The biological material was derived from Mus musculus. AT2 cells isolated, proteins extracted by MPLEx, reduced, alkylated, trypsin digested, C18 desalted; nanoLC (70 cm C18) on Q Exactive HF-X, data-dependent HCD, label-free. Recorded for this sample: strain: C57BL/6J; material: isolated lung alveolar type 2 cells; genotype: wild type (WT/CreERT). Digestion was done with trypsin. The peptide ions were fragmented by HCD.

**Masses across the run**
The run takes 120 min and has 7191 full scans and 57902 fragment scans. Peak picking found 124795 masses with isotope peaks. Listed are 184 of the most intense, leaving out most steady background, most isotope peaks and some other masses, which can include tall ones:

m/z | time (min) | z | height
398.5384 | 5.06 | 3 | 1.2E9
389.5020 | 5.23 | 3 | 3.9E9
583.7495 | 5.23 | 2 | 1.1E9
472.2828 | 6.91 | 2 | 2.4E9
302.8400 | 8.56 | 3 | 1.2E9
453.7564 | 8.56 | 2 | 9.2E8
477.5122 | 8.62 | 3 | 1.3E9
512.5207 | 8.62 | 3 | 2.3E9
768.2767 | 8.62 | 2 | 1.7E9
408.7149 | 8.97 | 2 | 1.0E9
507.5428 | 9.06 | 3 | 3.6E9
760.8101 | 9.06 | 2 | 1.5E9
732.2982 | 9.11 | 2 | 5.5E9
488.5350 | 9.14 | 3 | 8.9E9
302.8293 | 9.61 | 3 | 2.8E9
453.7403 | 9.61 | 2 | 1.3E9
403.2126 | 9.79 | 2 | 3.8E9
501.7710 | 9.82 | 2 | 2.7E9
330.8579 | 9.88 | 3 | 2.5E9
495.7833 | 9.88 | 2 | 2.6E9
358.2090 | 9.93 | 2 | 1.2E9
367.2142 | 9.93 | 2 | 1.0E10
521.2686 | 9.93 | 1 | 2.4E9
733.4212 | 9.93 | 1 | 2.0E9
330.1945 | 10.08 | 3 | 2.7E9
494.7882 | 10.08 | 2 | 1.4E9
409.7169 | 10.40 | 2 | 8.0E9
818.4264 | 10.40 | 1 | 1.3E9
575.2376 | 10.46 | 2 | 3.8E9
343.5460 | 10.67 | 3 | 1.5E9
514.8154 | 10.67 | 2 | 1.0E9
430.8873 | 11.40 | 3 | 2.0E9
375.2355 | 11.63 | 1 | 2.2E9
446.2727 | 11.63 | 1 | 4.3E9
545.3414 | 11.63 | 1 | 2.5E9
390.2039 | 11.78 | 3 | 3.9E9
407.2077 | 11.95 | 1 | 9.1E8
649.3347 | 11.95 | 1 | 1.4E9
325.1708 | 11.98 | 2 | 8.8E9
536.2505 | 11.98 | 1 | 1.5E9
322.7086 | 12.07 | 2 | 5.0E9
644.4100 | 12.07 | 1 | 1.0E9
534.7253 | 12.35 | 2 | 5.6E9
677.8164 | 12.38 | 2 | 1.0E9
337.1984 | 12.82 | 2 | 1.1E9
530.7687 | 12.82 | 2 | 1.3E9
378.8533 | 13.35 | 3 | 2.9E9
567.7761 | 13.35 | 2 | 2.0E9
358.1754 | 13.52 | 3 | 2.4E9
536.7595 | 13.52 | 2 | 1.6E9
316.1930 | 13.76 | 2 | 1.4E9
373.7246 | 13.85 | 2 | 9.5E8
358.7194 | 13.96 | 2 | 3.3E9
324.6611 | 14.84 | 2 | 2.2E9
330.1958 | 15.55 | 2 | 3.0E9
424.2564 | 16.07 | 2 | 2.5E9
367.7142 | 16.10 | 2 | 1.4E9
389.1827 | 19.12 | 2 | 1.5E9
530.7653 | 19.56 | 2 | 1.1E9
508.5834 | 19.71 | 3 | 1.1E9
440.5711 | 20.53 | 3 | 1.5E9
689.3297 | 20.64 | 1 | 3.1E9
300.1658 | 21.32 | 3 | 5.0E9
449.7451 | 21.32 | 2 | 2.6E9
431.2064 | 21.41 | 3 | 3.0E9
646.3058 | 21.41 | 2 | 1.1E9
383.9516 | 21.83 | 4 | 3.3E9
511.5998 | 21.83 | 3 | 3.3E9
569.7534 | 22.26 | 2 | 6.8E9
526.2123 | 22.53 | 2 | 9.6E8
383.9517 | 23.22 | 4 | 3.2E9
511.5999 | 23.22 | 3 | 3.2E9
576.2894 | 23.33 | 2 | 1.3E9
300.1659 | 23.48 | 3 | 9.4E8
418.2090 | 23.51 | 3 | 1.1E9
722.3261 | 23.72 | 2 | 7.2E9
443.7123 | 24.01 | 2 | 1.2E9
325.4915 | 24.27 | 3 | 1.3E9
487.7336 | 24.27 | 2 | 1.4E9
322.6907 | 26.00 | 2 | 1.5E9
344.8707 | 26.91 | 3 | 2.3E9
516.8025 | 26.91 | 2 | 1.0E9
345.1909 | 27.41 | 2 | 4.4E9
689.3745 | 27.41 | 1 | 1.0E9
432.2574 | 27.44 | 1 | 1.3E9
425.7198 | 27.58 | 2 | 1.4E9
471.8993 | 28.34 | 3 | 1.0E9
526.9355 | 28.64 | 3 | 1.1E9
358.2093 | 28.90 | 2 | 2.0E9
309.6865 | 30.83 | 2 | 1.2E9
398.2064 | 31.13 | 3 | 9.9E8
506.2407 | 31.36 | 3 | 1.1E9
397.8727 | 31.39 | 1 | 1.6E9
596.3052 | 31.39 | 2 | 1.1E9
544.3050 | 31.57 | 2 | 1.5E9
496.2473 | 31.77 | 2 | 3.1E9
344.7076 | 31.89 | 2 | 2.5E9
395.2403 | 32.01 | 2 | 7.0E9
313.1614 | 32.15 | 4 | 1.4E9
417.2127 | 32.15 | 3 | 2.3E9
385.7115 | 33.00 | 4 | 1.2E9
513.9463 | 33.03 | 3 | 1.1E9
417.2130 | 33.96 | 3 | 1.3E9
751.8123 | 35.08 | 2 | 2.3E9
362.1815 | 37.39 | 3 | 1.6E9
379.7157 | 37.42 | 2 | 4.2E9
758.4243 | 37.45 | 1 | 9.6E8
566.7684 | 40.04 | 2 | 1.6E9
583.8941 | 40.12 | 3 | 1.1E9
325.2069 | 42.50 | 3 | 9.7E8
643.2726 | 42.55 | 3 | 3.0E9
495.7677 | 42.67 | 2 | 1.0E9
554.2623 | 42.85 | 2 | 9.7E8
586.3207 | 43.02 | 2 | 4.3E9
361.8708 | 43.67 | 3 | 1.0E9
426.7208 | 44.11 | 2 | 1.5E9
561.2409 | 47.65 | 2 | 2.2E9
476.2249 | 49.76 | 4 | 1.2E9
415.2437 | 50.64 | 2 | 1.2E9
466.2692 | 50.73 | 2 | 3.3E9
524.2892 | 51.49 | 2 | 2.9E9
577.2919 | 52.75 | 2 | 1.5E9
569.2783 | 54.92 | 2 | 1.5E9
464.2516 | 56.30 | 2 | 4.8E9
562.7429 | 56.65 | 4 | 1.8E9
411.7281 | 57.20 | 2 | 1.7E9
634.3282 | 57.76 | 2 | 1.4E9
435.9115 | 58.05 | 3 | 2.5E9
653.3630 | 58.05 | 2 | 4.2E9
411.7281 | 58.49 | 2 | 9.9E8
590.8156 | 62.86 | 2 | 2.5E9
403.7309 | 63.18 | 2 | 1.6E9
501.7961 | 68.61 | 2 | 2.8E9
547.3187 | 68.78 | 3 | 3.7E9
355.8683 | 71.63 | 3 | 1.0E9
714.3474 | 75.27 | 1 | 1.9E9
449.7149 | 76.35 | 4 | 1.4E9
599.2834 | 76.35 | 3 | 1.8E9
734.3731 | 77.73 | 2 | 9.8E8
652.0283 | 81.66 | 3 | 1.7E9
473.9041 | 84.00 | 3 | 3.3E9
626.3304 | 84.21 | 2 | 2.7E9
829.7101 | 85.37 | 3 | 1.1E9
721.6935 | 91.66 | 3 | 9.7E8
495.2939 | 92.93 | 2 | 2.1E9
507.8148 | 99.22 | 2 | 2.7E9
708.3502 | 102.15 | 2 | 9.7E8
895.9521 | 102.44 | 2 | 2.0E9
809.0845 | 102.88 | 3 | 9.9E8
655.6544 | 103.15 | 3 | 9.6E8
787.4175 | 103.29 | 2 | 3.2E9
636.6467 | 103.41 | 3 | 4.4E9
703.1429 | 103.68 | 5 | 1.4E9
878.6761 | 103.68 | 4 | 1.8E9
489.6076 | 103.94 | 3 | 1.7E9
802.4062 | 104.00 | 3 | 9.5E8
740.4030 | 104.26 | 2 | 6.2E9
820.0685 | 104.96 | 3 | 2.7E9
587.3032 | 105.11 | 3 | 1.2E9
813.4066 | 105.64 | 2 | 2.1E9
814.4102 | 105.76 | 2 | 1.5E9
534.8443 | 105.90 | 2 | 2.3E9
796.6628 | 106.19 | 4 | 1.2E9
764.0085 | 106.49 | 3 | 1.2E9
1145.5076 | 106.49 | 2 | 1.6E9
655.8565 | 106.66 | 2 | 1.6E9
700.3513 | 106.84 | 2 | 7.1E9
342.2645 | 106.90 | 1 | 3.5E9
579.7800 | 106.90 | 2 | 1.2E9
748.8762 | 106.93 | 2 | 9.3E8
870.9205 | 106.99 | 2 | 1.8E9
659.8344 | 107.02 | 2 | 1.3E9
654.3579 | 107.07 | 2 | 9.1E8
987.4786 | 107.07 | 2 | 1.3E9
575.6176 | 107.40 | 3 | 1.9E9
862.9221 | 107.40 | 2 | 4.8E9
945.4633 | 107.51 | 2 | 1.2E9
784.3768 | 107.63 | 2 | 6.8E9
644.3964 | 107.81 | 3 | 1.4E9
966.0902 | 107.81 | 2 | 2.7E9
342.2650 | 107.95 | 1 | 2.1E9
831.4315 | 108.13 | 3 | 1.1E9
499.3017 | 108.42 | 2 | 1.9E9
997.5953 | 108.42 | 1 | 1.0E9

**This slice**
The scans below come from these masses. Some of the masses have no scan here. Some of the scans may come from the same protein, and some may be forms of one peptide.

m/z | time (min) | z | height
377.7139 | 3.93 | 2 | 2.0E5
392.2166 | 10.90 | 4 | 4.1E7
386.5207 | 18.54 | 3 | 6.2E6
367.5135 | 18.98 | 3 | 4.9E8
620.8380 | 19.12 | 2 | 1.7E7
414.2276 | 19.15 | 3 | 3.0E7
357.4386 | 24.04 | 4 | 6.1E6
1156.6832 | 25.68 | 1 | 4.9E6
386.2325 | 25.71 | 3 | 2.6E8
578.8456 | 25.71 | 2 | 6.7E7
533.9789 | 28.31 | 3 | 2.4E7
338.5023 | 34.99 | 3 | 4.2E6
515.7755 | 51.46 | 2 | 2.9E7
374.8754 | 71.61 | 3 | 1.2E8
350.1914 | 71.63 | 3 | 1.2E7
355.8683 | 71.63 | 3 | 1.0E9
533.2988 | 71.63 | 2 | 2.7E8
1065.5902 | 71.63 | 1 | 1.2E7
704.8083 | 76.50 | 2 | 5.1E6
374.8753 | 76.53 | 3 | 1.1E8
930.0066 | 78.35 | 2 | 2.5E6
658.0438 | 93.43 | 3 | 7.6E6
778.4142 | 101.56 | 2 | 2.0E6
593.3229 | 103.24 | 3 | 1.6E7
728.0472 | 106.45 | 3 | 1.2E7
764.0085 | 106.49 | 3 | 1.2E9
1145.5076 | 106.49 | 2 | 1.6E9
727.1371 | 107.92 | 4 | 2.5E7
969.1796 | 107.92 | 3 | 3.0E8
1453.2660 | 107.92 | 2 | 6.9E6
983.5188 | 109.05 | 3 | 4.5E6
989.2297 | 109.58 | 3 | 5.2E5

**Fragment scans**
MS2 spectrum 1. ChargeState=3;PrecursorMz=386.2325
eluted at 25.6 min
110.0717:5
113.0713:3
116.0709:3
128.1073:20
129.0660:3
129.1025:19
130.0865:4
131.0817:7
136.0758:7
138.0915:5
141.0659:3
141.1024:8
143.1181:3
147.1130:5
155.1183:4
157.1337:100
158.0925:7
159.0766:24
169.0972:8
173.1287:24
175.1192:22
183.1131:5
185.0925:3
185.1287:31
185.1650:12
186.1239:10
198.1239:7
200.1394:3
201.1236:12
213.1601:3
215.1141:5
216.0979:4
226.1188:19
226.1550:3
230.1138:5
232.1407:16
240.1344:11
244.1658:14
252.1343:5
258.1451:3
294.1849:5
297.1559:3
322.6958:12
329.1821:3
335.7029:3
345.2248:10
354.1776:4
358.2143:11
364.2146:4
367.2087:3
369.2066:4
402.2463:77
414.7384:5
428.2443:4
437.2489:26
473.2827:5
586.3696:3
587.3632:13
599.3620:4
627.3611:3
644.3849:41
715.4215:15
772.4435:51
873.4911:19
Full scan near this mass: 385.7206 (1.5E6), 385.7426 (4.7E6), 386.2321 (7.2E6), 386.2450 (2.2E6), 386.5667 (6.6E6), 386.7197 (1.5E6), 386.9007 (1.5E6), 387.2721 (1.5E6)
Identified fragments: {"y1": 175.12, "y2": 232.14, "y3": 345.22, "y4": 402.25, "y5": 587.36, "y5^2": 294.18, "y6": 644.38, "y6^2": 322.70, "y7": 715.42, "y7^2": 358.21, "y8": 772.44, "y9": 873.49, "y9^2": 437.25, "b2": 185.13, "y1-NH3": 158.09, "y2-NH3": 215.11, "y6-NH3": 627.36, "y9-H2O^2": 428.24, "a2": 157.13, "internal-GA": 129.07, "internal-TG-CO": 131.08, "internal-TG-H2O": 141.07, "internal-TG": 159.08, "internal-VT-CO": 173.13, "internal-VT-H2O": 183.11, "internal-LV-CO": 185.17, "internal-VT": 201.12, "internal-LV": 213.16, "internal-TGA": 230.11, "internal-VTG-H2O": 240.13, "internal-VTG": 258.15, "internal-VTGA": 329.18}
Shortlist:
1) ALVTGAGK[Carbamidomethyl]GIGR: 0.90
Source protein: Carbonyl reductase [NADPH] 2 (Cbr2, P08074) (or a close relative)

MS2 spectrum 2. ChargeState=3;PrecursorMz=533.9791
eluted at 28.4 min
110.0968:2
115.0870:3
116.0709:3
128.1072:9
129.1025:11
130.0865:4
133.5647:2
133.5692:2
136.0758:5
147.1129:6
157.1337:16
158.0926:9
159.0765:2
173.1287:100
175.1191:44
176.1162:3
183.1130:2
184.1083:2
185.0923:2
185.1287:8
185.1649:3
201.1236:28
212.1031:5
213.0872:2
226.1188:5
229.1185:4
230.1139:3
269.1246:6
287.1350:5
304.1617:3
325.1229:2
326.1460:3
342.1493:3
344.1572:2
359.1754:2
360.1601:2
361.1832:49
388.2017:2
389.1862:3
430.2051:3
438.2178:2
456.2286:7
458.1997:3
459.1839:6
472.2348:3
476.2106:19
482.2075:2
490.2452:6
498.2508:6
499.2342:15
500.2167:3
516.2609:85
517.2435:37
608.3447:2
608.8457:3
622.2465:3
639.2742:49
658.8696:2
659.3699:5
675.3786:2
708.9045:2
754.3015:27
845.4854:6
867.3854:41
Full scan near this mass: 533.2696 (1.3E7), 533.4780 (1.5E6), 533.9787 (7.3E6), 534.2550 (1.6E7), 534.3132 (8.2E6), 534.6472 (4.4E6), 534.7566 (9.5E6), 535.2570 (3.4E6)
Identified fragments: {"y1": 147.11, "y6": 675.38, "y8": 845.49, "y12^2": 608.34, "y13^2": 658.87, "b2": 185.13, "y1-H2O": 129.10, "y1-NH3": 130.09, "a2": 157.13, "y12^2+i": 608.85}
Shortlist:
1) ALVTGAGK[Carbamidomethyl]GIGRDTVK: 0.35
2) anything else: 0.65
Source protein: Carbonyl reductase [NADPH] 2 (Cbr2, P08074), if the peptide is right

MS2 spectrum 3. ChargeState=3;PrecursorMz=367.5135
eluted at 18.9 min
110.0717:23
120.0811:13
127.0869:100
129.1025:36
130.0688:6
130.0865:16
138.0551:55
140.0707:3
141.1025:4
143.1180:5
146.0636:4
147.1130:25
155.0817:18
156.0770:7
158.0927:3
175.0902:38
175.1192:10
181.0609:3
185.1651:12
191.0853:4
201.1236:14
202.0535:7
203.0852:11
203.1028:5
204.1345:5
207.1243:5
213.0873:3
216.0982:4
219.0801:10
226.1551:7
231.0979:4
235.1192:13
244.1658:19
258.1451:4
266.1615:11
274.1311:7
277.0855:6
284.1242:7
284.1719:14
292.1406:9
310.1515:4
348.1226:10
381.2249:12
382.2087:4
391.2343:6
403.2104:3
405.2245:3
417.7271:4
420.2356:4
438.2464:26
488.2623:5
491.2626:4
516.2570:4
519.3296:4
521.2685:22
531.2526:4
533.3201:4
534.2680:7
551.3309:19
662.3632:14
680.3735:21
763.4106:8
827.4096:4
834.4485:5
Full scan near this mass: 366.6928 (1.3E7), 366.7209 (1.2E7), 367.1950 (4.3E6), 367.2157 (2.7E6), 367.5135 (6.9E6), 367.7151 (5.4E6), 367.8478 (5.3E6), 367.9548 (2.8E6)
Identified fragments: {"y1": 147.11, "y2": 284.17, "y3": 381.22, "y4": 438.25, "y5": 551.33, "y6": 680.37, "y7": 827.41, "b2": 203.09, "y1-H2O": 129.10, "y1-NH3": 130.09, "y2-H2O": 266.16, "y4-H2O": 420.24, "y6-H2O": 662.36, "y7-CH4SO": 763.41, "y8-CH4SO": 834.45, "a2": 175.09, "internal-GPH": 292.14, "internal-AM[Oxidation]E": 348.12, "internal-LGPH": 405.22, "Imm-H": 110.07}
Shortlist:
1) AMAM[Oxidation]ELGPHK: 0.65
2) AM[Oxidation]AMELGPHK: 0.35
Source protein: Carbonyl reductase [NADPH] 2 (Cbr2, P08074)

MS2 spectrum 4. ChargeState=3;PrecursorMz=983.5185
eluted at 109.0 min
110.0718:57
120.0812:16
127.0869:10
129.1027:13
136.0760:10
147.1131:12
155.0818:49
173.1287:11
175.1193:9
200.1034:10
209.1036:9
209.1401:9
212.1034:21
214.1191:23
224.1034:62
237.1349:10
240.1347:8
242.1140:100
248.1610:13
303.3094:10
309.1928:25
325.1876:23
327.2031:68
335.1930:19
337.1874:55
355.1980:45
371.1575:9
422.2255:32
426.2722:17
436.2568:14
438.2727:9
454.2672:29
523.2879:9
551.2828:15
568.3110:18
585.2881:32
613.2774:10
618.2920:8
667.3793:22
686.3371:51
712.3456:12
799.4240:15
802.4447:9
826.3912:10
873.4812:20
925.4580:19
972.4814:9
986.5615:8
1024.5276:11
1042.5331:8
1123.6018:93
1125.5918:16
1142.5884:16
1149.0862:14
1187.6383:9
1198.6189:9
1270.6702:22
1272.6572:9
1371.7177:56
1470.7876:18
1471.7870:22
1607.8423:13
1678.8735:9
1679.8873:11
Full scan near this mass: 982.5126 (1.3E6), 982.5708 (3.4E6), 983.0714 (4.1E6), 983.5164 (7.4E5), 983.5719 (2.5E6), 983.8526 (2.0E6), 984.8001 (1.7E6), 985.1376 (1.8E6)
Identified fragments: {"y1": 147.11, "y2": 248.16, "y3": 335.19, "y4": 422.23, "y5": 585.29, "y6": 686.34, "y7": 799.42, "y10": 1123.60, "y12": 1371.72, "y13": 1470.79, "y14": 1607.84, "b2": 200.10, "b17": 1678.87, "y1-H2O": 129.10, "internal-PGS-H2O": 224.10, "internal-PGS": 242.11, "internal-PNL": 325.19, "internal-IVN": 327.20, "internal-PGSI": 355.20, "internal-IVNV": 426.27, "internal-PNLI": 438.27, "internal-PGSIV": 454.27, "internal-PGSIVN": 568.31, "Imm-H": 110.07, "Imm-F": 120.08, "Imm-Y": 136.08, "y13+i": 1471.79, "b17+i": 1679.89}
Shortlist:
1) [Carbamyl]-GVPGSIVNVSSMVAHVTFPNLITYSSTK: 0.70
2) anything else: 0.30
Source protein: Carbonyl reductase [NADPH] 2 (Cbr2, P08074), if the peptide is right

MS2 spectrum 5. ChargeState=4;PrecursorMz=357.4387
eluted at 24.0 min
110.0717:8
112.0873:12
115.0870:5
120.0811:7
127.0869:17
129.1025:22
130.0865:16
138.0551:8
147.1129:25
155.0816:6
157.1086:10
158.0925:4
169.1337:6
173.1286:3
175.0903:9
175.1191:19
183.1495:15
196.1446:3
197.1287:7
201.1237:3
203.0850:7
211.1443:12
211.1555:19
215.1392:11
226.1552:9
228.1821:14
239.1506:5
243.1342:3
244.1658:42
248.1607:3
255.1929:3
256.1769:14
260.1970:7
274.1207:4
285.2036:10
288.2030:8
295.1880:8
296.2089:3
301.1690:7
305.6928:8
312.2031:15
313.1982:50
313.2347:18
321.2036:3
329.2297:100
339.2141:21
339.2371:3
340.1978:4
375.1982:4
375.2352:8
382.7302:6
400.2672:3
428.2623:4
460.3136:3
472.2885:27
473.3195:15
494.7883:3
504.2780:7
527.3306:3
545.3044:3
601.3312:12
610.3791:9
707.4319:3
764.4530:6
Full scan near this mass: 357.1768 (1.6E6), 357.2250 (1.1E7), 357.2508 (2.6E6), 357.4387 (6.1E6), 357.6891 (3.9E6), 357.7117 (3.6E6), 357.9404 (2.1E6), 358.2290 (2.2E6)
Identified fragments: {"y1": 175.12, "y2": 288.20, "y3": 473.32, "y4": 610.38, "y4^2": 305.69, "y5": 707.43, "y6": 764.45, "y6^2": 382.73, "b2": 203.09, "b3": 274.12, "y1-H2O": 157.11, "y1-NH3": 158.09, "y8-H2O^2": 494.79, "a2": 175.09, "Imm-H": 110.07, "Imm-R-NH3": 112.09}
Shortlist:
1) AMAM[Oxidation]ELGPHK[Carbamidomethyl]IR: 0.40
2) anything else: 0.60
Source protein: Carbonyl reductase [NADPH] 2 (Cbr2, P08074), if the peptide is right

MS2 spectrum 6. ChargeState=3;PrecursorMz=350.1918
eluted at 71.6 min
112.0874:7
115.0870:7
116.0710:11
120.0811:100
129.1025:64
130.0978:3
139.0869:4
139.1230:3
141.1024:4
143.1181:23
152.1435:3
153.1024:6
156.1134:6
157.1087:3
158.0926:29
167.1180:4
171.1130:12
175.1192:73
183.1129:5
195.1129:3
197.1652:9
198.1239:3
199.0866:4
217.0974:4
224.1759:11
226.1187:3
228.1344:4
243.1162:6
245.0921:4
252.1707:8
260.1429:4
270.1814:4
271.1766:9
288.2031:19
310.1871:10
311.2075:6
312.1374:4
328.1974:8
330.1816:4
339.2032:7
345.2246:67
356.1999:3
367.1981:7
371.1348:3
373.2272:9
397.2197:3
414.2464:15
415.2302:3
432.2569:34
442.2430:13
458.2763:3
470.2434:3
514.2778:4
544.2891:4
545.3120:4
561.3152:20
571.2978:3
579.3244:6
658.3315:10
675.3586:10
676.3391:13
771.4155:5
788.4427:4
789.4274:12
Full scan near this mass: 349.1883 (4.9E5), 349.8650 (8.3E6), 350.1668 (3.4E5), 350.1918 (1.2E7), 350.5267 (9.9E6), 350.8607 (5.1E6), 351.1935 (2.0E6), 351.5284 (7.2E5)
Identified fragments: {"y1": 175.12, "y2": 288.20, "y3": 345.22, "y4": 432.26, "y5": 579.32, "y6": 676.34, "y6^3": 226.12, "y7": 789.43, "b2": 260.14, "b3": 373.23, "b4": 470.24, "y1-H2O": 157.11, "y1-NH3": 158.09, "y2-NH3": 271.18, "y3-NH3": 328.20, "y4-H2O": 414.25, "y4-NH3": 415.23, "y5-H2O": 561.32, "y6-H2O": 658.33, "y7-H2O": 771.42, "b2-NH3": 243.12, "b3-NH3": 356.20, "internal-GL-CO": 143.12, "internal-GL": 171.11, "internal-N[Ammonia-loss]F-CO": 217.10, "internal-N[Ammonia-loss]F": 245.09, "internal-KLN[Ammonia-loss]": 339.20, "Imm-R-NH3": 112.09, "Imm-F": 120.08}
Shortlist:
1) MKLN[Ammonia-loss]FSGLR: 0.90
Source protein: Carbonyl reductase [NADPH] 2 (Cbr2, P08074)

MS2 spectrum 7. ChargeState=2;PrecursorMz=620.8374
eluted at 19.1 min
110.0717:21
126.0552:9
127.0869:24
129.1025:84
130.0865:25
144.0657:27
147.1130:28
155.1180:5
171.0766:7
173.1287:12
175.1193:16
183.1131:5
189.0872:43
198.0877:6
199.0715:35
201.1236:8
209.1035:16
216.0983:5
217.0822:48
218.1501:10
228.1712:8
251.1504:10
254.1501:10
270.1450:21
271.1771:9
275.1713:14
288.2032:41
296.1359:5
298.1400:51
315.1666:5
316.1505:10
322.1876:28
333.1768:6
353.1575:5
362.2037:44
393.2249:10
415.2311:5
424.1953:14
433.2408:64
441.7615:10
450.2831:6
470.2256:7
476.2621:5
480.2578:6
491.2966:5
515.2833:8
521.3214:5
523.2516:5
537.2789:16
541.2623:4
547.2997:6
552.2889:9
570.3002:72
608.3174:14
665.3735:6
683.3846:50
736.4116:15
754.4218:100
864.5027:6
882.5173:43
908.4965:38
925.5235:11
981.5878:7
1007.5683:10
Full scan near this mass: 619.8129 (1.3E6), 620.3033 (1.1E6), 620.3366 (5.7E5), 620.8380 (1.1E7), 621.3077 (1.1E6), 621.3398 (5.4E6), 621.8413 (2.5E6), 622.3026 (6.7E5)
Identified fragments: {"y1": 147.11, "y2": 218.15, "y3": 275.17, "y4": 362.20, "y5": 433.24, "y6": 570.30, "y7": 683.38, "y8": 754.42, "y9": 925.52, "b2": 217.08, "b3": 316.15, "y1-H2O": 129.10, "y1-NH3": 130.09, "y2-NH3": 201.12, "y5-H2O": 415.23, "y6-H2O": 552.29, "y7-H2O": 665.37, "y8-H2O": 736.41, "y9-NH3": 908.50, "y10-NH3": 1007.57, "b2-H2O": 199.07, "b3-H2O": 298.14, "b4-NH3": 470.23, "b5-NH3": 541.26, "a2": 189.09, "internal-ASG-H2O": 198.09, "internal-HA": 209.10, "internal-ASG": 216.10, "internal-LH": 251.15, "internal-VK[Carbamyl]": 271.18, "internal-HAS": 296.14, "internal-ALH": 322.19, "internal-HASG": 353.16, "internal-ALHA": 393.22, "Imm-H": 110.07}
Shortlist:
1) DTVK[Carbamyl]ALHASGAK: 0.90
Source protein: Carbonyl reductase [NADPH] 2 (Cbr2, P08074)

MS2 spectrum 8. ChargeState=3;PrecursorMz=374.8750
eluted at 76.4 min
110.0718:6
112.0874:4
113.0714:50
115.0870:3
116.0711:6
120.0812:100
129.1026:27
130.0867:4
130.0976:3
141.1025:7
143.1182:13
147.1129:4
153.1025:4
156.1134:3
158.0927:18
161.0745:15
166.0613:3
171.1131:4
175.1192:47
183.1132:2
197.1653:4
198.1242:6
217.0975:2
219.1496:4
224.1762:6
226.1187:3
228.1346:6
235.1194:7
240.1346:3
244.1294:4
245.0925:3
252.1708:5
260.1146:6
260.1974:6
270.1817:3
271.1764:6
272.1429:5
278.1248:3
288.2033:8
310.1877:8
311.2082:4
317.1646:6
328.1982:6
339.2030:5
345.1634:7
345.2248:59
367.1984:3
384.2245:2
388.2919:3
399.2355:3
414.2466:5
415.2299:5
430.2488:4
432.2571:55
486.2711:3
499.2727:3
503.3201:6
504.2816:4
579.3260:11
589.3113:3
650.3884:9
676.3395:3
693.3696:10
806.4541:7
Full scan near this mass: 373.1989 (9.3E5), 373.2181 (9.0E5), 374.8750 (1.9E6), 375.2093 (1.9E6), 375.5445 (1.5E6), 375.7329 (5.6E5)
Identified fragments: {"y1": 175.12, "y2": 288.20, "y3": 345.22, "y4": 432.26, "y5": 579.33, "y6": 693.37, "y7": 806.45, "b2": 317.16, "b3": 430.25, "y1-NH3": 158.09, "y2-NH3": 271.18, "y3-NH3": 328.20, "y4-H2O": 414.25, "y4-NH3": 415.23, "y6-NH3": 676.34, "a1": 161.07, "internal-GL-CO": 143.12, "internal-GL": 171.11, "internal-LN": 228.13, "Imm-R-NH3": 112.09, "Imm-F": 120.08}
Shortlist:
1) [Carbamidomethyl]-MKLNFSGLR: 0.45
2) MK[Carbamidomethyl]LNFSGLR: 0.30
3) anything else: 0.25
Source protein: Carbonyl reductase [NADPH] 2 (Cbr2, P08074), if the peptide is right

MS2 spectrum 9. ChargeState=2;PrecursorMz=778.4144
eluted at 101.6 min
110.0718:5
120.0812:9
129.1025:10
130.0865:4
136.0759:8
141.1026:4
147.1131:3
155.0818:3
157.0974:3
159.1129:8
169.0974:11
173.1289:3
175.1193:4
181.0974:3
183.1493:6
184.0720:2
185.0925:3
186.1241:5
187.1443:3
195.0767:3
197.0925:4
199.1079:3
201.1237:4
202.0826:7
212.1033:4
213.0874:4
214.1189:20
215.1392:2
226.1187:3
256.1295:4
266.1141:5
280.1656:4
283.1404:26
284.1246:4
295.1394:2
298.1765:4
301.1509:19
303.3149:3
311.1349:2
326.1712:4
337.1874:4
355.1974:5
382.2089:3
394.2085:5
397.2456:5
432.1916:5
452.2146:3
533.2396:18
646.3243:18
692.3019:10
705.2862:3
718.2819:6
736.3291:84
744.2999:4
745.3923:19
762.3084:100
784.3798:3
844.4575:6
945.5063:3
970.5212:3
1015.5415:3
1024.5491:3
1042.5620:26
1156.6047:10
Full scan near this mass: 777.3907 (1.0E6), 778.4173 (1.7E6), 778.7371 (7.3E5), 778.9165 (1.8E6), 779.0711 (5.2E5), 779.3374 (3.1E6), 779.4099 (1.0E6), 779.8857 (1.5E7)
Identified fragments: {"y1": 147.11, "y4": 432.19, "y5": 533.24, "y6": 646.32, "y7": 745.39, "y8": 844.46, "y9": 945.51, "y10": 1042.56, "y11": 1156.60, "b2": 214.12, "b3": 301.15, "y1-H2O": 129.10, "y1-NH3": 130.09, "y10-H2O": 1024.55, "b2-NH3": 197.09, "b3-H2O": 283.14, "b3-NH3": 284.12, "b4-H2O": 382.21, "a2": 186.12, "internal-PTV-H2O": 280.17, "internal-PTV": 298.18, "internal-PTVV": 397.25}
Shortlist:
1) VNSVNPTVVLTD[Dehydrated]MGK: 0.70
2) VNSVNPTVVLT[Dehydrated]DMGK: 0.05
3) anything else: 0.25
Source protein: Carbonyl reductase [NADPH] 2 (Cbr2, P08074), if the peptide is right

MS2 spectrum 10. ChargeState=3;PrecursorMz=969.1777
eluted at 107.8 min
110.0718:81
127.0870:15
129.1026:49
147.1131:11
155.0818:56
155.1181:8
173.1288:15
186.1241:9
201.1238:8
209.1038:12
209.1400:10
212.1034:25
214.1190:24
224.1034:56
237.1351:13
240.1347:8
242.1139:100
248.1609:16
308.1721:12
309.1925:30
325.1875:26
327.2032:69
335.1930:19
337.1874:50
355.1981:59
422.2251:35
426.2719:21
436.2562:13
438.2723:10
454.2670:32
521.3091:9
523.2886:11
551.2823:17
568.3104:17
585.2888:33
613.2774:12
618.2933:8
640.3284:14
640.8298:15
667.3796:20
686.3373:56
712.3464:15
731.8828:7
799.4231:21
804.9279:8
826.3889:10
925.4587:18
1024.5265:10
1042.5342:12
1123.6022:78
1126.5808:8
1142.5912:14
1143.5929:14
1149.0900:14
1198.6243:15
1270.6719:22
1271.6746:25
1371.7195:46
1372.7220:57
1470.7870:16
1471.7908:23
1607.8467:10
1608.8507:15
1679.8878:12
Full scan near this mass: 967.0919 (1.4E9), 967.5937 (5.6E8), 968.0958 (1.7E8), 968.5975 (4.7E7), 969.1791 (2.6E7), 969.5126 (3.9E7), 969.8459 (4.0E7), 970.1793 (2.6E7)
Identified fragments: {"y1": 147.11, "y2": 248.16, "y3": 335.19, "y4": 422.23, "y5": 585.29, "y6": 686.34, "y7": 799.42, "y10": 1123.60, "y11": 1270.67, "y12": 1371.72, "y13": 1470.79, "y14": 1607.85, "a2": 129.10, "internal-PGS-H2O": 224.10, "internal-PGS": 242.11, "internal-VAH": 308.17, "internal-PNL": 325.19, "internal-IVN": 327.20, "internal-PGSI": 355.20, "internal-IVNV": 426.27, "internal-PNLI": 438.27, "internal-PGSIV": 454.27, "internal-PGSIVN": 568.31, "Imm-H": 110.07, "y11+i": 1271.67, "y12+i": 1372.72, "y13+i": 1471.79, "y14+i": 1608.85}
Shortlist:
1) GVPGSIVNVSSMVAHVTFPNLITYSSTK: 0.90
Source protein: Carbonyl reductase [NADPH] 2 (Cbr2, P08074)

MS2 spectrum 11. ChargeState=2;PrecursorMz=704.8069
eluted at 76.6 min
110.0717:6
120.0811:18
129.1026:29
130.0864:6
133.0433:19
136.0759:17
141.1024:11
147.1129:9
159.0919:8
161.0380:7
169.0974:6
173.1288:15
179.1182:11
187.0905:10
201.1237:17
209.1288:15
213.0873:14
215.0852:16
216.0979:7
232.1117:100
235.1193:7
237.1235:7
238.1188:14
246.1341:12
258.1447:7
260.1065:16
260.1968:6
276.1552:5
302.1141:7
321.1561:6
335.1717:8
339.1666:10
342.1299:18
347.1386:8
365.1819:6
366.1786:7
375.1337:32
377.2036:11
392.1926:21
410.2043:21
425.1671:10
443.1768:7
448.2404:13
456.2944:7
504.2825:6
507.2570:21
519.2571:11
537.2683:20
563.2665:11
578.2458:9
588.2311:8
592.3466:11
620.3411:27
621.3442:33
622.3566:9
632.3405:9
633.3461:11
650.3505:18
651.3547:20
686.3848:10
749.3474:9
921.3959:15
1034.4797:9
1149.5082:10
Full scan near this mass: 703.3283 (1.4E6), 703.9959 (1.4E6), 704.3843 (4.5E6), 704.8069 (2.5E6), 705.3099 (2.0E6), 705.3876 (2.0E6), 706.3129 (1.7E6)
Identified fragments: {"y1": 147.11, "y2": 276.16, "y3": 377.20, "y4": 448.24, "y5": 563.27, "y6": 749.35, "y8": 921.40, "y9": 1034.48, "y10": 1149.51, "b2": 260.11, "b3": 375.13, "y1-H2O": 129.10, "y1-NH3": 130.09, "y2-H2O": 258.14, "a1": 133.04, "a2": 232.11, "a3": 347.14, "Imm-W": 159.09}
Shortlist:
1) C[Carbamidomethyl]VDLGDWDATEK: 0.99
Source protein: Carbonyl reductase [NADPH] 2 (Cbr2, P08074)

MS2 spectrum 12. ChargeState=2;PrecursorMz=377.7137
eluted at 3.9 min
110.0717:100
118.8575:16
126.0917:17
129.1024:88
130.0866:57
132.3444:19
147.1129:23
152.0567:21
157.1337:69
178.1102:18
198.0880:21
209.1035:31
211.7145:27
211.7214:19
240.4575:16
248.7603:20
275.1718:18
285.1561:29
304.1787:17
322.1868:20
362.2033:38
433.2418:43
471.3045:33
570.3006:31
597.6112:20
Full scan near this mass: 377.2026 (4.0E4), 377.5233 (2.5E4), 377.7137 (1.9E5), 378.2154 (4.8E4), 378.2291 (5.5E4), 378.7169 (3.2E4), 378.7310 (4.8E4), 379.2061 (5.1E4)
Compared with scan 7, the neutral mass is about 486.25 Da lighter. Recurring here: scan 7's y1, y3, y4, y5 and y6.
Identified fragments: {"y1": 147.11, "y3": 275.17, "y4": 362.20, "y5": 433.24, "y6": 570.30, "b3": 322.19, "y1-H2O": 129.10, "y1-NH3": 130.09, "b3-H2O": 304.18, "a2": 157.13, "internal-HA": 209.10, "Imm-H": 110.07}
Shortlist:
1) ALHASGAK: 0.99
Source protein: Carbonyl reductase [NADPH] 2 (Cbr2, P08074)

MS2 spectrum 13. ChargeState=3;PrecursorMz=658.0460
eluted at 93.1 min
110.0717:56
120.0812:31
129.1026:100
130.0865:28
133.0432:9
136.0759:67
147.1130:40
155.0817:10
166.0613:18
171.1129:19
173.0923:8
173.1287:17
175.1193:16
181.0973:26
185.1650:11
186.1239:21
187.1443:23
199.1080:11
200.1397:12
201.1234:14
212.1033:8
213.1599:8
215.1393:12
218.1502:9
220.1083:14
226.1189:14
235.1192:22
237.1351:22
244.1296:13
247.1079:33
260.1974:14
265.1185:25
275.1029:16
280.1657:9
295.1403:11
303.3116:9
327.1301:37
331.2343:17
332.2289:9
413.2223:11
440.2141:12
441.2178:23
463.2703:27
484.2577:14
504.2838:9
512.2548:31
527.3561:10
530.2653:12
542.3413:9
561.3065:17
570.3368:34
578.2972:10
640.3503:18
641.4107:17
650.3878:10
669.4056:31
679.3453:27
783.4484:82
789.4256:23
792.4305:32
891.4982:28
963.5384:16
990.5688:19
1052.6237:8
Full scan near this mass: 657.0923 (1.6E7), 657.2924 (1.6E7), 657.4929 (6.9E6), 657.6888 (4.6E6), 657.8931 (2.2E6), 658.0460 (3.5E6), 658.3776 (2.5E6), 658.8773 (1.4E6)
Identified fragments: {"y1": 147.11, "y3": 332.23, "y4": 463.27, "y5": 578.30, "y6": 679.35, "y7": 792.43, "y8": 891.50, "y9": 990.57, "b5": 570.34, "b6": 669.41, "b7": 783.45, "y1-H2O": 129.10, "y1-NH3": 130.09, "b9-H2O": 963.54, "a5": 542.34, "a6": 641.41}
Shortlist:
1) IRVNSVNPTVVLTDMGKK picked at isotope +1: 0.99
Source protein: Carbonyl reductase [NADPH] 2 (Cbr2, P08074)

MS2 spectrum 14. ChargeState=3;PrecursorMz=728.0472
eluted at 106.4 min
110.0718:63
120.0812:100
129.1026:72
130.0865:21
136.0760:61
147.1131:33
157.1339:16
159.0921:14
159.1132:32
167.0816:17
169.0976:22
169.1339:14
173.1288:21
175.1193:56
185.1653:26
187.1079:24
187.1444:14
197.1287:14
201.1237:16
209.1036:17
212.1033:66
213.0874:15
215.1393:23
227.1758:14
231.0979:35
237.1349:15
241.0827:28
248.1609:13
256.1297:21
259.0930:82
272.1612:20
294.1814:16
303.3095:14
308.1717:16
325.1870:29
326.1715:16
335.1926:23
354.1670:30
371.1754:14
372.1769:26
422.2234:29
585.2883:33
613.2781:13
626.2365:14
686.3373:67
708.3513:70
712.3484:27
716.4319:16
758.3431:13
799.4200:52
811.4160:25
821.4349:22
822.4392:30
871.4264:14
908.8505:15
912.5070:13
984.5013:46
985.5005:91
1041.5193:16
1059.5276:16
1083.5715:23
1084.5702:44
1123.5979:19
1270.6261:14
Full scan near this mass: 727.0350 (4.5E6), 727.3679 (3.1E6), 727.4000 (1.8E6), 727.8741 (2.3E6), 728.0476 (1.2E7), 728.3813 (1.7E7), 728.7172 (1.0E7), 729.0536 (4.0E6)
Compared with scan 10, this peptide measures about 723.39 Da lighter. Recurring here: scan 10's y1, y2, y3, y4, y5, y6, y7 and y10.
Identified fragments: {"y1": 147.11, "y2": 248.16, "y3": 335.19, "y4": 422.22, "y5": 585.29, "y6": 686.34, "y7": 799.42, "y8": 912.51, "y10": 1123.60, "b2": 187.11, "b7": 712.35, "b8": 811.42, "b10": 1059.53, "b12": 1270.63, "y1-H2O": 129.10, "y1-NH3": 130.09, "y3-H2O^2": 159.09, "b2-H2O": 169.10, "b3-H2O": 256.13, "b10-H2O": 1041.52, "a2": 159.11, "internal-VAH": 308.17, "internal-PNL": 325.19, "Imm-H": 110.07, "Imm-F": 120.08, "Imm-Y": 136.08}
Shortlist:
1) VSSMVAHVTFPNLITYSSTK: 0.99
Source protein: Carbonyl reductase [NADPH] 2 (Cbr2, P08074)

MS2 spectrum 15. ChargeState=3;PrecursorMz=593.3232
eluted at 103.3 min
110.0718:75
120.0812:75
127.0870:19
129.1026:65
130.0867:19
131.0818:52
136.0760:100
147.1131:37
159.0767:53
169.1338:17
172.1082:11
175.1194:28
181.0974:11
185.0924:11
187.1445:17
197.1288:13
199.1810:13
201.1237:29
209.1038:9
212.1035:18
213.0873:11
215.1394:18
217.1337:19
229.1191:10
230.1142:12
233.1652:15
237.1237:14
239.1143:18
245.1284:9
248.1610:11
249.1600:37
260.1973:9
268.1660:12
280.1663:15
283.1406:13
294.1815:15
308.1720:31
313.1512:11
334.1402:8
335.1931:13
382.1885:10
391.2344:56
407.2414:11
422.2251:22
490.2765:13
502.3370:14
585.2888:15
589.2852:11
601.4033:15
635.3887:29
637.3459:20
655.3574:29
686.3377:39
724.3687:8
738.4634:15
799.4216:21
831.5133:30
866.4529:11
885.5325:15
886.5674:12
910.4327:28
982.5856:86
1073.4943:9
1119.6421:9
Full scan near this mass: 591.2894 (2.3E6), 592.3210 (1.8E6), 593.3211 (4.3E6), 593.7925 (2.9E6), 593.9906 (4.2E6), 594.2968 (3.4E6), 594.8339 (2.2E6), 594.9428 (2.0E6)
Compared with scan 14, this peptide measures about 404.17 Da lighter. Recurring here: scan 14's y1, y2, y3, y4, y5, y6 and y7. Moved by the same mass: scan 14's b7 to 308.17 (b3 here), b8 to 407.24 (b4 here), b10 to 655.36 (b6 here), b12 to 866.45 (b8 here).
Identified fragments: {"y1": 147.11, "y2": 248.16, "y3": 335.19, "y4": 422.23, "y5": 585.29, "y6": 686.34, "y7": 799.42, "b3": 308.17, "b4": 407.24, "b6": 655.36, "b8": 866.45, "b9^2": 490.28, "y1-H2O": 129.10, "y1-NH3": 130.09, "b6-H2O": 637.35, "Imm-H": 110.07, "Imm-F": 120.08, "Imm-Y": 136.08}
Shortlist:
1) VAHVTFPNLITYSSTK: 0.99
Source protein: Carbonyl reductase [NADPH] 2 (Cbr2, P08074)

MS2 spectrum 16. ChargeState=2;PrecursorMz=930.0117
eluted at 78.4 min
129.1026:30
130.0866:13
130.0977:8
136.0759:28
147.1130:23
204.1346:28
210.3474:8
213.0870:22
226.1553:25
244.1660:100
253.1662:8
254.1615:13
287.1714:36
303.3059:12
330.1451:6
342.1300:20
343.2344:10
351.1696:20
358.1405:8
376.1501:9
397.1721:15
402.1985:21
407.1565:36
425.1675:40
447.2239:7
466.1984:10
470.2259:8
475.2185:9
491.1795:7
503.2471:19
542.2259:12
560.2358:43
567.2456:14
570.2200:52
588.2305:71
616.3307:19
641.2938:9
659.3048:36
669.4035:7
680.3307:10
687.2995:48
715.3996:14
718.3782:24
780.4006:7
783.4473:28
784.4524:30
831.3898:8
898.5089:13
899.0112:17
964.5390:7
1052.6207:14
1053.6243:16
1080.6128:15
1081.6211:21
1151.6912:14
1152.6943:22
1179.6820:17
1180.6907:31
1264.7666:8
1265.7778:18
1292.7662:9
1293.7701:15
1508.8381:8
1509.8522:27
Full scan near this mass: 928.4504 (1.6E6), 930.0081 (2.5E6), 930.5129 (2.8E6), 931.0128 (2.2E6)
Identified fragments: {"y1": 147.11, "y2": 204.13, "y3": 351.17, "y4": 466.20, "y5": 567.25, "y6": 680.33, "b6": 669.40, "b7": 783.45, "b10": 1080.61, "b11": 1179.68, "b12": 1292.77, "b14": 1508.84, "y1-H2O": 129.10, "y1-NH3": 130.09, "y3-CH4SO": 287.17, "y4-CH4SO": 402.20, "y5-CH4SO": 503.25, "y6-CH4SO": 616.33, "y7-CH4SO": 715.40, "b2-NH3": 253.17, "a10": 1052.62, "a11": 1151.69, "a12": 1264.77, "a10+i": 1053.62}
Shortlist:
1) IRVNSVNPTVVLTDM[Oxidation]GK: 0.99
Source protein: Carbonyl reductase [NADPH] 2 (Cbr2, P08074)

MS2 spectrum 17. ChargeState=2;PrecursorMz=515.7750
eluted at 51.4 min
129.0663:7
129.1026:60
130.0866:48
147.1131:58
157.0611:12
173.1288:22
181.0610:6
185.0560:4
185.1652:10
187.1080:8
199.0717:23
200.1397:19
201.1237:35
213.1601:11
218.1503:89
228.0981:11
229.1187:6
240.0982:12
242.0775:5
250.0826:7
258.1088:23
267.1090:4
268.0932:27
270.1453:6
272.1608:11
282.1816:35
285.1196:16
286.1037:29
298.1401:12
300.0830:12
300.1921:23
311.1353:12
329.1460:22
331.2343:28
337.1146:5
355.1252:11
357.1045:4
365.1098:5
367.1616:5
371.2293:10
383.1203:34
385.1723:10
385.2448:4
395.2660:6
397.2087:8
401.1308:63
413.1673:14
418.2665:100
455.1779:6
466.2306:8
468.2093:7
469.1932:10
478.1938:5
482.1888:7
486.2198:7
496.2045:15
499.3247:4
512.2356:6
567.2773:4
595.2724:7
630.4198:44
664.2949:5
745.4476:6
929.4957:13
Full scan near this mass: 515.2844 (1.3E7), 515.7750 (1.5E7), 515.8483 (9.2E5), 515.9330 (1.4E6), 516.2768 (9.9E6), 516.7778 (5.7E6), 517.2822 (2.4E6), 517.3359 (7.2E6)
Identified fragments: {"y1": 147.11, "y2": 218.15, "y3": 331.23, "y4": 418.27, "y6": 630.42, "y7": 745.45, "y9": 929.50, "b2": 199.07, "b3": 286.10, "b4": 401.13, "y1-H2O": 129.10, "y1-NH3": 130.09, "y2-H2O": 200.14, "y2-NH3": 201.12, "y5-H2O": 499.32, "b2-H2O": 181.06, "b3-H2O": 268.09, "b4-H2O": 383.12, "b5-H2O": 496.20, "b6-H2O": 595.27, "a3": 258.11, "internal-N[Ammonia-loss]S-CO": 157.06, "internal-N[Ammonia-loss]S": 185.06, "internal-LV-CO": 185.17, "internal-VS": 187.11, "internal-LV": 213.16, "internal-DL": 229.12, "internal-SLA": 272.16, "internal-LVS-H2O": 282.18, "internal-N[Ammonia-loss]SD": 300.08, "internal-LVS": 300.19, "internal-VSLA": 371.23, "internal-N[Ammonia-loss]SDL": 413.17}
Shortlist:
1) TN[Ammonia-loss]SDLVSLAK: 0.75
2) anything else: 0.25
Source protein: Carbonyl reductase [NADPH] 2 (Cbr2, P08074), if the peptide is right

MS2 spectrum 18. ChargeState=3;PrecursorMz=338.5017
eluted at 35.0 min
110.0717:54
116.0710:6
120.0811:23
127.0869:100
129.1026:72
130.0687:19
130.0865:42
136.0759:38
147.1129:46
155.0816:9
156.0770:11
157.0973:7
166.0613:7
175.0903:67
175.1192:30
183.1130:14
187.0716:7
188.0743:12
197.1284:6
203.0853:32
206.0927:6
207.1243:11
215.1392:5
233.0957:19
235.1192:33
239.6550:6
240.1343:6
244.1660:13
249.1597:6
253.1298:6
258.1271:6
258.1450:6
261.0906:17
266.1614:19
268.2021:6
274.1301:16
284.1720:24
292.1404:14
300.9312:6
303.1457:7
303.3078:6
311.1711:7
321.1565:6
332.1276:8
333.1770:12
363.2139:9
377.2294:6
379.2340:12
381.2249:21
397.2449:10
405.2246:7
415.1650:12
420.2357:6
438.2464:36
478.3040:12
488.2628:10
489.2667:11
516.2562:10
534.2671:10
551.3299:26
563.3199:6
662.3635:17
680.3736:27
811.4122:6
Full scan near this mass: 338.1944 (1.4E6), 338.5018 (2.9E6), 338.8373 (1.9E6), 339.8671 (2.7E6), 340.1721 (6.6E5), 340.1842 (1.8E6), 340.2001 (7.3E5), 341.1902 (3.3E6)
Identified fragments: {"y1": 147.11, "y2": 284.17, "y3": 381.22, "y4": 438.25, "y5": 551.33, "y6": 680.37, "y7": 811.41, "b2": 203.09, "y1-H2O": 129.10, "y1-NH3": 130.09, "y2-H2O": 266.16, "y3-H2O": 363.21, "y4-H2O": 420.24, "y6-H2O": 662.36, "a2": 175.09, "internal-GPH": 292.14, "internal-AME": 332.13, "internal-LGPH": 405.22, "Imm-H": 110.07}
Shortlist:
1) MAMELGPHK: 0.99
Source protein: Carbonyl reductase [NADPH] 2 (Cbr2, P08074)

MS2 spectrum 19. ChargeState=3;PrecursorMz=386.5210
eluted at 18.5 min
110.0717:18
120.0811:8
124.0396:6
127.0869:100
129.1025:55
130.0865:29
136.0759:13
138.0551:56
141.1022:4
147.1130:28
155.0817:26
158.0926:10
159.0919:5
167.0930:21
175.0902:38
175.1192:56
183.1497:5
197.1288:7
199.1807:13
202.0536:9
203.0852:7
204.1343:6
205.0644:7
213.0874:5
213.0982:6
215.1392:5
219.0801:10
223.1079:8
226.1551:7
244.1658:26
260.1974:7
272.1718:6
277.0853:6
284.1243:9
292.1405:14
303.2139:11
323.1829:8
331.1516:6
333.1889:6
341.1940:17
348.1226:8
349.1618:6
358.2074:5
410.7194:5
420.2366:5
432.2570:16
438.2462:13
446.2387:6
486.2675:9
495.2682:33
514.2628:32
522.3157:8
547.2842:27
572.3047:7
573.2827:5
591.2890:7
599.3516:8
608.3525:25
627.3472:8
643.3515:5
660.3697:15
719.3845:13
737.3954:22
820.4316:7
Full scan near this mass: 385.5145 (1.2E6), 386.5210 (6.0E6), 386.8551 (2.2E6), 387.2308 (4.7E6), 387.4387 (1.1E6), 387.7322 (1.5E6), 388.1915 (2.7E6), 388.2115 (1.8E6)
Identified fragments: {"y1": 147.11, "y2": 341.19, "y3": 438.25, "y4": 495.27, "y5": 608.35, "y6": 737.40, "b2": 219.08, "y1-H2O": 129.10, "y1-NH3": 130.09, "y2-H2O": 323.18, "y3-H2O": 420.24, "y6-H2O": 719.38, "b2-CH4SO": 155.08, "internal-GPH[Carbamidomethyl]": 349.16, "Imm-H": 110.07}
Shortlist:
1) AM[Oxidation]AMELGPH[Carbamidomethyl]K: 0.60
2) AMAM[Oxidation]ELGPH[Carbamidomethyl]K: 0.15
3) anything else: 0.25
Source protein: Carbonyl reductase [NADPH] 2 (Cbr2, P08074), if the peptide is right

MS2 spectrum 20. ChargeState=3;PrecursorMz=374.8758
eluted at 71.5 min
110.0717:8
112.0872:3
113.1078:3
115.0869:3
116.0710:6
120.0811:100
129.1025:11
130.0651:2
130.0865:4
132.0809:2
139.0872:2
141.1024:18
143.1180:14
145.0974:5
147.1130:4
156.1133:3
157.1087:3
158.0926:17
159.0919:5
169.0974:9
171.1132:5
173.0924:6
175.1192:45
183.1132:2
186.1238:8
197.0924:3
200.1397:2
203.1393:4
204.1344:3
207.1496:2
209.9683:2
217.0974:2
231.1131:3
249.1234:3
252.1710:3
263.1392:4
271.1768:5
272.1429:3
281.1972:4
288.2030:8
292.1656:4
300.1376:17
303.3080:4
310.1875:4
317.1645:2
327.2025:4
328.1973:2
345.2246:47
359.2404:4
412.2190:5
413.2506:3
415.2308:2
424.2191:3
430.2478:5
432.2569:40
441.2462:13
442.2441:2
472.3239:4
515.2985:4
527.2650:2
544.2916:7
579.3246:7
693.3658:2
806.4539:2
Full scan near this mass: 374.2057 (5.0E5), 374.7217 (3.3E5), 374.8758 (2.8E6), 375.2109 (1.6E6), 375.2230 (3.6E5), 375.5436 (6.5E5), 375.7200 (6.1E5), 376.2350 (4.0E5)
Identified fragments: {"y1": 175.12, "y2": 288.20, "y3": 345.22, "y4": 432.26, "y5": 579.32, "y6": 693.37, "y7": 806.45, "b2": 317.16, "b3": 430.25, "b4": 544.29, "y1-H2O": 157.11, "y1-NH3": 158.09, "y2-NH3": 271.18, "y3-NH3": 328.20, "y4-NH3": 415.23, "b2-NH3": 300.14, "b4-NH3": 527.27, "internal-GL-CO": 143.12, "internal-GL": 171.11, "internal-K[Carbamidomethyl]LN": 413.25, "Imm-R-NH3": 112.09, "Imm-F": 120.08}
Shortlist:
1) MK[Carbamidomethyl]LNFSGLR: 0.35
2) [Carbamidomethyl]-MKLNFSGLR: 0.35
3) anything else: 0.30
Source protein: Carbonyl reductase [NADPH] 2 (Cbr2, P08074), if the peptide is right

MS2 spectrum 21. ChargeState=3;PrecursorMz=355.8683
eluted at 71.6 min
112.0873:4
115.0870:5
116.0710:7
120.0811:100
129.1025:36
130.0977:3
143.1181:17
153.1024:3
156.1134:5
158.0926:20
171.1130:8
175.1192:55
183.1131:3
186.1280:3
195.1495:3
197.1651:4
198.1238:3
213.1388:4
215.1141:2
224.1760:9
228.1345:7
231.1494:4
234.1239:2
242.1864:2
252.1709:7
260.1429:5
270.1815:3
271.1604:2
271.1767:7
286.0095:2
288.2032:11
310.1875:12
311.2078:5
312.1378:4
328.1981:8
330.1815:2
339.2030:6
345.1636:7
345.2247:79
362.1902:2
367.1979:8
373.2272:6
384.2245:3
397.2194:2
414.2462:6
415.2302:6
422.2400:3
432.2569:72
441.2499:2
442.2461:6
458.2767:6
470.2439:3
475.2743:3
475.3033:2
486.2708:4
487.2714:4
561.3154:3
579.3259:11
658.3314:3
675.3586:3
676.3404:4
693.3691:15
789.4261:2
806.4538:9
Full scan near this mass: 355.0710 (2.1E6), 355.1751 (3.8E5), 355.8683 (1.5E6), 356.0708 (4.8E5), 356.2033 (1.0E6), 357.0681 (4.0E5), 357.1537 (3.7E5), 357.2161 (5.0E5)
Compared with scan 6, this peptide measures about 17.03 Da heavier. Recurring here: that scan's b2, b3, y1, y2, y3, y4 and y5. Shifted by that mass: scan 6's b4 to 487.27, y6 to 693.37, y7 to 806.45.
Identified fragments: {"y1": 175.12, "y2": 288.20, "y3": 345.22, "y4": 432.26, "y5": 579.33, "y6": 693.37, "y7": 806.45, "b2": 260.14, "b3": 373.23, "b4": 487.27, "y1-NH3": 158.09, "y2-NH3": 271.18, "y3-NH3": 328.20, "y4-H2O": 414.25, "y4-NH3": 415.23, "y5-H2O": 561.32, "y6-H2O": 675.36, "y6-NH3": 676.34, "y7-NH3": 789.43, "b4-NH3": 470.24, "internal-GL-CO": 143.12, "internal-GL": 171.11, "internal-LN": 228.13, "internal-KL": 242.19, "Imm-R-NH3": 112.09, "Imm-F": 120.08}
Shortlist:
1) MKLNFSGLR: 0.99
Source protein: Carbonyl reductase [NADPH] 2 (Cbr2, P08074)

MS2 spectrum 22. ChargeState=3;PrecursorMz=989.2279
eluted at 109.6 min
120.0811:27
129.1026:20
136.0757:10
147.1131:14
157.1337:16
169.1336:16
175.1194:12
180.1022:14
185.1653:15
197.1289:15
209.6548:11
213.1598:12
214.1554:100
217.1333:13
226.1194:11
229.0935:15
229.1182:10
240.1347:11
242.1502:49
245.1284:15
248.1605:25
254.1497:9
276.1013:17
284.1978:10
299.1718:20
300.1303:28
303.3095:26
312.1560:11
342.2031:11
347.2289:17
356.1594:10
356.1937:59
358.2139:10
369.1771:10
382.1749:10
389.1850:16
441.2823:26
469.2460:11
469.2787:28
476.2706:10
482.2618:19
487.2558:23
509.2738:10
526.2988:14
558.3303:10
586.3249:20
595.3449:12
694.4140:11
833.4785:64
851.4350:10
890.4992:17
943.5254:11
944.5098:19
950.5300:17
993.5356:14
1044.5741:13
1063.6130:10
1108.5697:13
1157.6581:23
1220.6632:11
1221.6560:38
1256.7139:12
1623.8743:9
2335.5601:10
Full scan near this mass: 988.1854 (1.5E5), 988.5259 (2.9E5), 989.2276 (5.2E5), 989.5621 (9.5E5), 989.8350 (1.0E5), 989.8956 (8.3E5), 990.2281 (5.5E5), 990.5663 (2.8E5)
Identified fragments: {"y1": 147.11, "y2": 248.16, "y3": 347.23, "y4": 476.27, "y7": 833.48, "y9": 1108.57, "y10": 1221.66, "b2": 242.15, "b3": 299.17, "b4": 356.19, "b5": 469.28, "b6": 526.30, "b10": 950.53, "b11": 1063.61, "y1-H2O": 129.10, "y8-H2O": 943.53, "y8-NH3": 944.51, "y9-CH4SO": 1044.57, "y10-CH4SO": 1157.66, "a2": 214.16, "a5": 441.28, "internal-PV-CO": 169.13, "internal-LV-CO": 185.17, "internal-PV": 197.13, "internal-LV": 213.16, "internal-PF-CO": 217.13, "internal-QP": 226.12, "internal-NN": 229.09, "internal-DL": 229.12, "internal-PF": 245.13, "internal-GPV": 254.15, "internal-M[Oxidation]Q": 276.10, "internal-ALV": 284.20, "internal-NNA": 300.13, "internal-PVD": 312.16, "internal-DLL": 342.20, "internal-PFL": 358.21, "internal-GPVD": 369.18, "internal-IM[Oxidation]Q": 389.19, "internal-PFLE": 487.26, "internal-PFLEV": 586.32, "Imm-F": 120.08}
Shortlist:
1) [Carbamidomethyl]-ALGGIGPVDLLVNNAALVIM[Oxidation]QPFLEVTK: 0.75
2) anything else: 0.25
Source protein: Carbonyl reductase [NADPH] 2 (Cbr2, P08074), if the peptide is right

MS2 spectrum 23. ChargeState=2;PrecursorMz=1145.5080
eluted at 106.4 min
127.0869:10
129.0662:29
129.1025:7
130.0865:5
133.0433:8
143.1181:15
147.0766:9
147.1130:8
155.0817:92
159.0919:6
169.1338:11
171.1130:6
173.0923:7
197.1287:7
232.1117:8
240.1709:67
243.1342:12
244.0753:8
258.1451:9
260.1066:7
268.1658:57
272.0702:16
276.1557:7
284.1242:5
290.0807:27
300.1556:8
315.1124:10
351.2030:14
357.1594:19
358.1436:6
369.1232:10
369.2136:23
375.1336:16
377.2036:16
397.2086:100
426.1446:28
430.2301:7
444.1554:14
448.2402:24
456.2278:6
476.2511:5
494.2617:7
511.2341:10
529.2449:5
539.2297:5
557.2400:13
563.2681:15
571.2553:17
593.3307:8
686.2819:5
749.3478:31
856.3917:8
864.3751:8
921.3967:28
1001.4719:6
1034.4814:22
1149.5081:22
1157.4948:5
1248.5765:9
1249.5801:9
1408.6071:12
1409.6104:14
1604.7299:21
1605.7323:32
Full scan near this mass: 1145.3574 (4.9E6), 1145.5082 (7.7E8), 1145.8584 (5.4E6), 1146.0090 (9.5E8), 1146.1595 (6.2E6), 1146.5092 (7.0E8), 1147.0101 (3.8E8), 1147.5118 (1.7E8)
Against scan 11, the neutral mass is about 881.40 Da heavier. Shared peaks include that scan's y2, y3, y4, y5, y6, y8, y9 and y10.
Identified fragments: {"y1": 147.11, "y2": 276.16, "y3": 377.20, "y4": 448.24, "y5": 563.27, "y6": 749.35, "y7": 864.38, "y8": 921.40, "y9": 1034.48, "y10": 1149.51, "y11": 1248.58, "y12": 1408.61, "y14": 1604.73, "b2": 290.08, "b4": 444.16, "b5": 557.24, "b6": 686.28, "y1-H2O": 129.10, "y1-NH3": 130.09, "y2-H2O": 258.15, "y4-H2O": 430.23, "b2-H2O": 272.07, "b3-H2O": 369.12, "b4-H2O": 426.14, "b5-H2O": 539.23, "a5": 529.24, "internal-PGI": 268.17, "internal-GIE": 300.16, "internal-C[Carbamidomethyl]PG": 315.11, "internal-PVC[Carbamidomethyl]": 357.16, "internal-C[Carbamidomethyl]VD": 375.13, "internal-PGIE": 397.21, "internal-PVC[Carbamidomethyl]V": 456.23, "internal-PGIEP": 494.26, "internal-PVC[Carbamidomethyl]VD": 571.26, "internal-PGIEPV": 593.33, "Imm-C(cam)": 133.04, "Imm-W": 159.09, "y11+i": 1249.58, "y12+i": 1409.61, "y14+i": 1605.73}
Shortlist:
1) EC[Carbamidomethyl]PGIEPVC[Carbamidomethyl]VDLGDWDATEK: 0.99
Source protein: Carbonyl reductase [NADPH] 2 (Cbr2, P08074)

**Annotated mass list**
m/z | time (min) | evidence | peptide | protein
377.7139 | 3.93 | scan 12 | ALHASGAK | Cbr2
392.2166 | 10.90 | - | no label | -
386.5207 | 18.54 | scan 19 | AM[Oxidation]AMELGPH[Carbamidomethyl]K (uncertain) | Cbr2, if the peptide is right
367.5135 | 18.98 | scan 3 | AMAM[Oxidation]ELGPHK (site uncertain) | Cbr2
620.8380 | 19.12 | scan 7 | DTVK[Carbamyl]ALHASGAK | Cbr2
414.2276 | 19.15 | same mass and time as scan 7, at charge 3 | DTVK[Carbamyl]ALHASGAK | Cbr2
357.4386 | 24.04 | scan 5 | AMAM[Oxidation]ELGPHK[Carbamidomethyl]IR (only a guess) | Cbr2, if the peptide is right
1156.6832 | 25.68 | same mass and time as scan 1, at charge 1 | ALVTGAGK[Carbamidomethyl]GIGR | Cbr2 (or a close relative)
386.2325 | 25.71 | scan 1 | ALVTGAGK[Carbamidomethyl]GIGR | Cbr2 (or a close relative)
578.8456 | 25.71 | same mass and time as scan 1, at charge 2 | ALVTGAGK[Carbamidomethyl]GIGR | Cbr2 (or a close relative)
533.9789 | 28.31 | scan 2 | ALVTGAGK[Carbamidomethyl]GIGRDTVK (only a guess) | Cbr2, if the peptide is right
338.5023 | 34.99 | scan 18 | MAMELGPHK | Cbr2
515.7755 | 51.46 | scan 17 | TN[Ammonia-loss]SDLVSLAK (uncertain) | Cbr2, if the peptide is right
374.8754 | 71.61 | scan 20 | MK[Carbamidomethyl]LNFSGLR (only a guess) | Cbr2, if the peptide is right
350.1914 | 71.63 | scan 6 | MKLN[Ammonia-loss]FSGLR | Cbr2
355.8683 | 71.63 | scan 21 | MKLNFSGLR | Cbr2
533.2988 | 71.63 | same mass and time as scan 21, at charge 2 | MKLNFSGLR | Cbr2
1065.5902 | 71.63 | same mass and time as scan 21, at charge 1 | MKLNFSGLR | Cbr2
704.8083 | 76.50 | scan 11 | C[Carbamidomethyl]VDLGDWDATEK | Cbr2
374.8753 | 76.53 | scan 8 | [Carbamidomethyl]-MKLNFSGLR (only a guess) | Cbr2, if the peptide is right
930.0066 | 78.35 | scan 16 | IRVNSVNPTVVLTDM[Oxidation]GK | Cbr2
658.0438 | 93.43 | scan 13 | IRVNSVNPTVVLTDMGKK picked at isotope +1 | Cbr2
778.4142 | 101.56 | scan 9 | VNSVNPTVVLTD[Dehydrated]MGK (uncertain) | Cbr2, if the peptide is right
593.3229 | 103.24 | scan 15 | VAHVTFPNLITYSSTK | Cbr2
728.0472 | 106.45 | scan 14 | VSSMVAHVTFPNLITYSSTK | Cbr2
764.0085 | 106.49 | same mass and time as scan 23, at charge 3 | EC[Carbamidomethyl]PGIEPVC[Carbamidomethyl]VDLGDWDATEK | Cbr2
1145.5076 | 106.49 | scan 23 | EC[Carbamidomethyl]PGIEPVC[Carbamidomethyl]VDLGDWDATEK | Cbr2
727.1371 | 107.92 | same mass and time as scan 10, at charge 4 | GVPGSIVNVSSMVAHVTFPNLITYSSTK | Cbr2
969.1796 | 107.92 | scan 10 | GVPGSIVNVSSMVAHVTFPNLITYSSTK | Cbr2
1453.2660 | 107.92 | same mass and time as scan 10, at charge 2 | GVPGSIVNVSSMVAHVTFPNLITYSSTK | Cbr2
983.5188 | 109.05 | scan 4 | [Carbamyl]-GVPGSIVNVSSMVAHVTFPNLITYSSTK (uncertain) | Cbr2, if the peptide is right
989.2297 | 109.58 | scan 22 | [Carbamidomethyl]-ALGGIGPVDLLVNNAALVIM[Oxidation]QPFLEVTK (uncertain) | Cbr2, if the peptide is right

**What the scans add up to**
- Scans 1, 3, 6, 7, 10, 11, 12, 13, 14, 15, 16, 18, 21 and 23: 13 peptides of Carbonyl reductase [NADPH] 2 (Cbr2, P08074). These scans cover residues 1-33, 50-69, 126-153 and 162-189 of its 244 residues. 1 of the peptides could also come from a close relative. Scans 2, 4, 5, 8, 9, 17, 19, 20 and 22 may belong here too.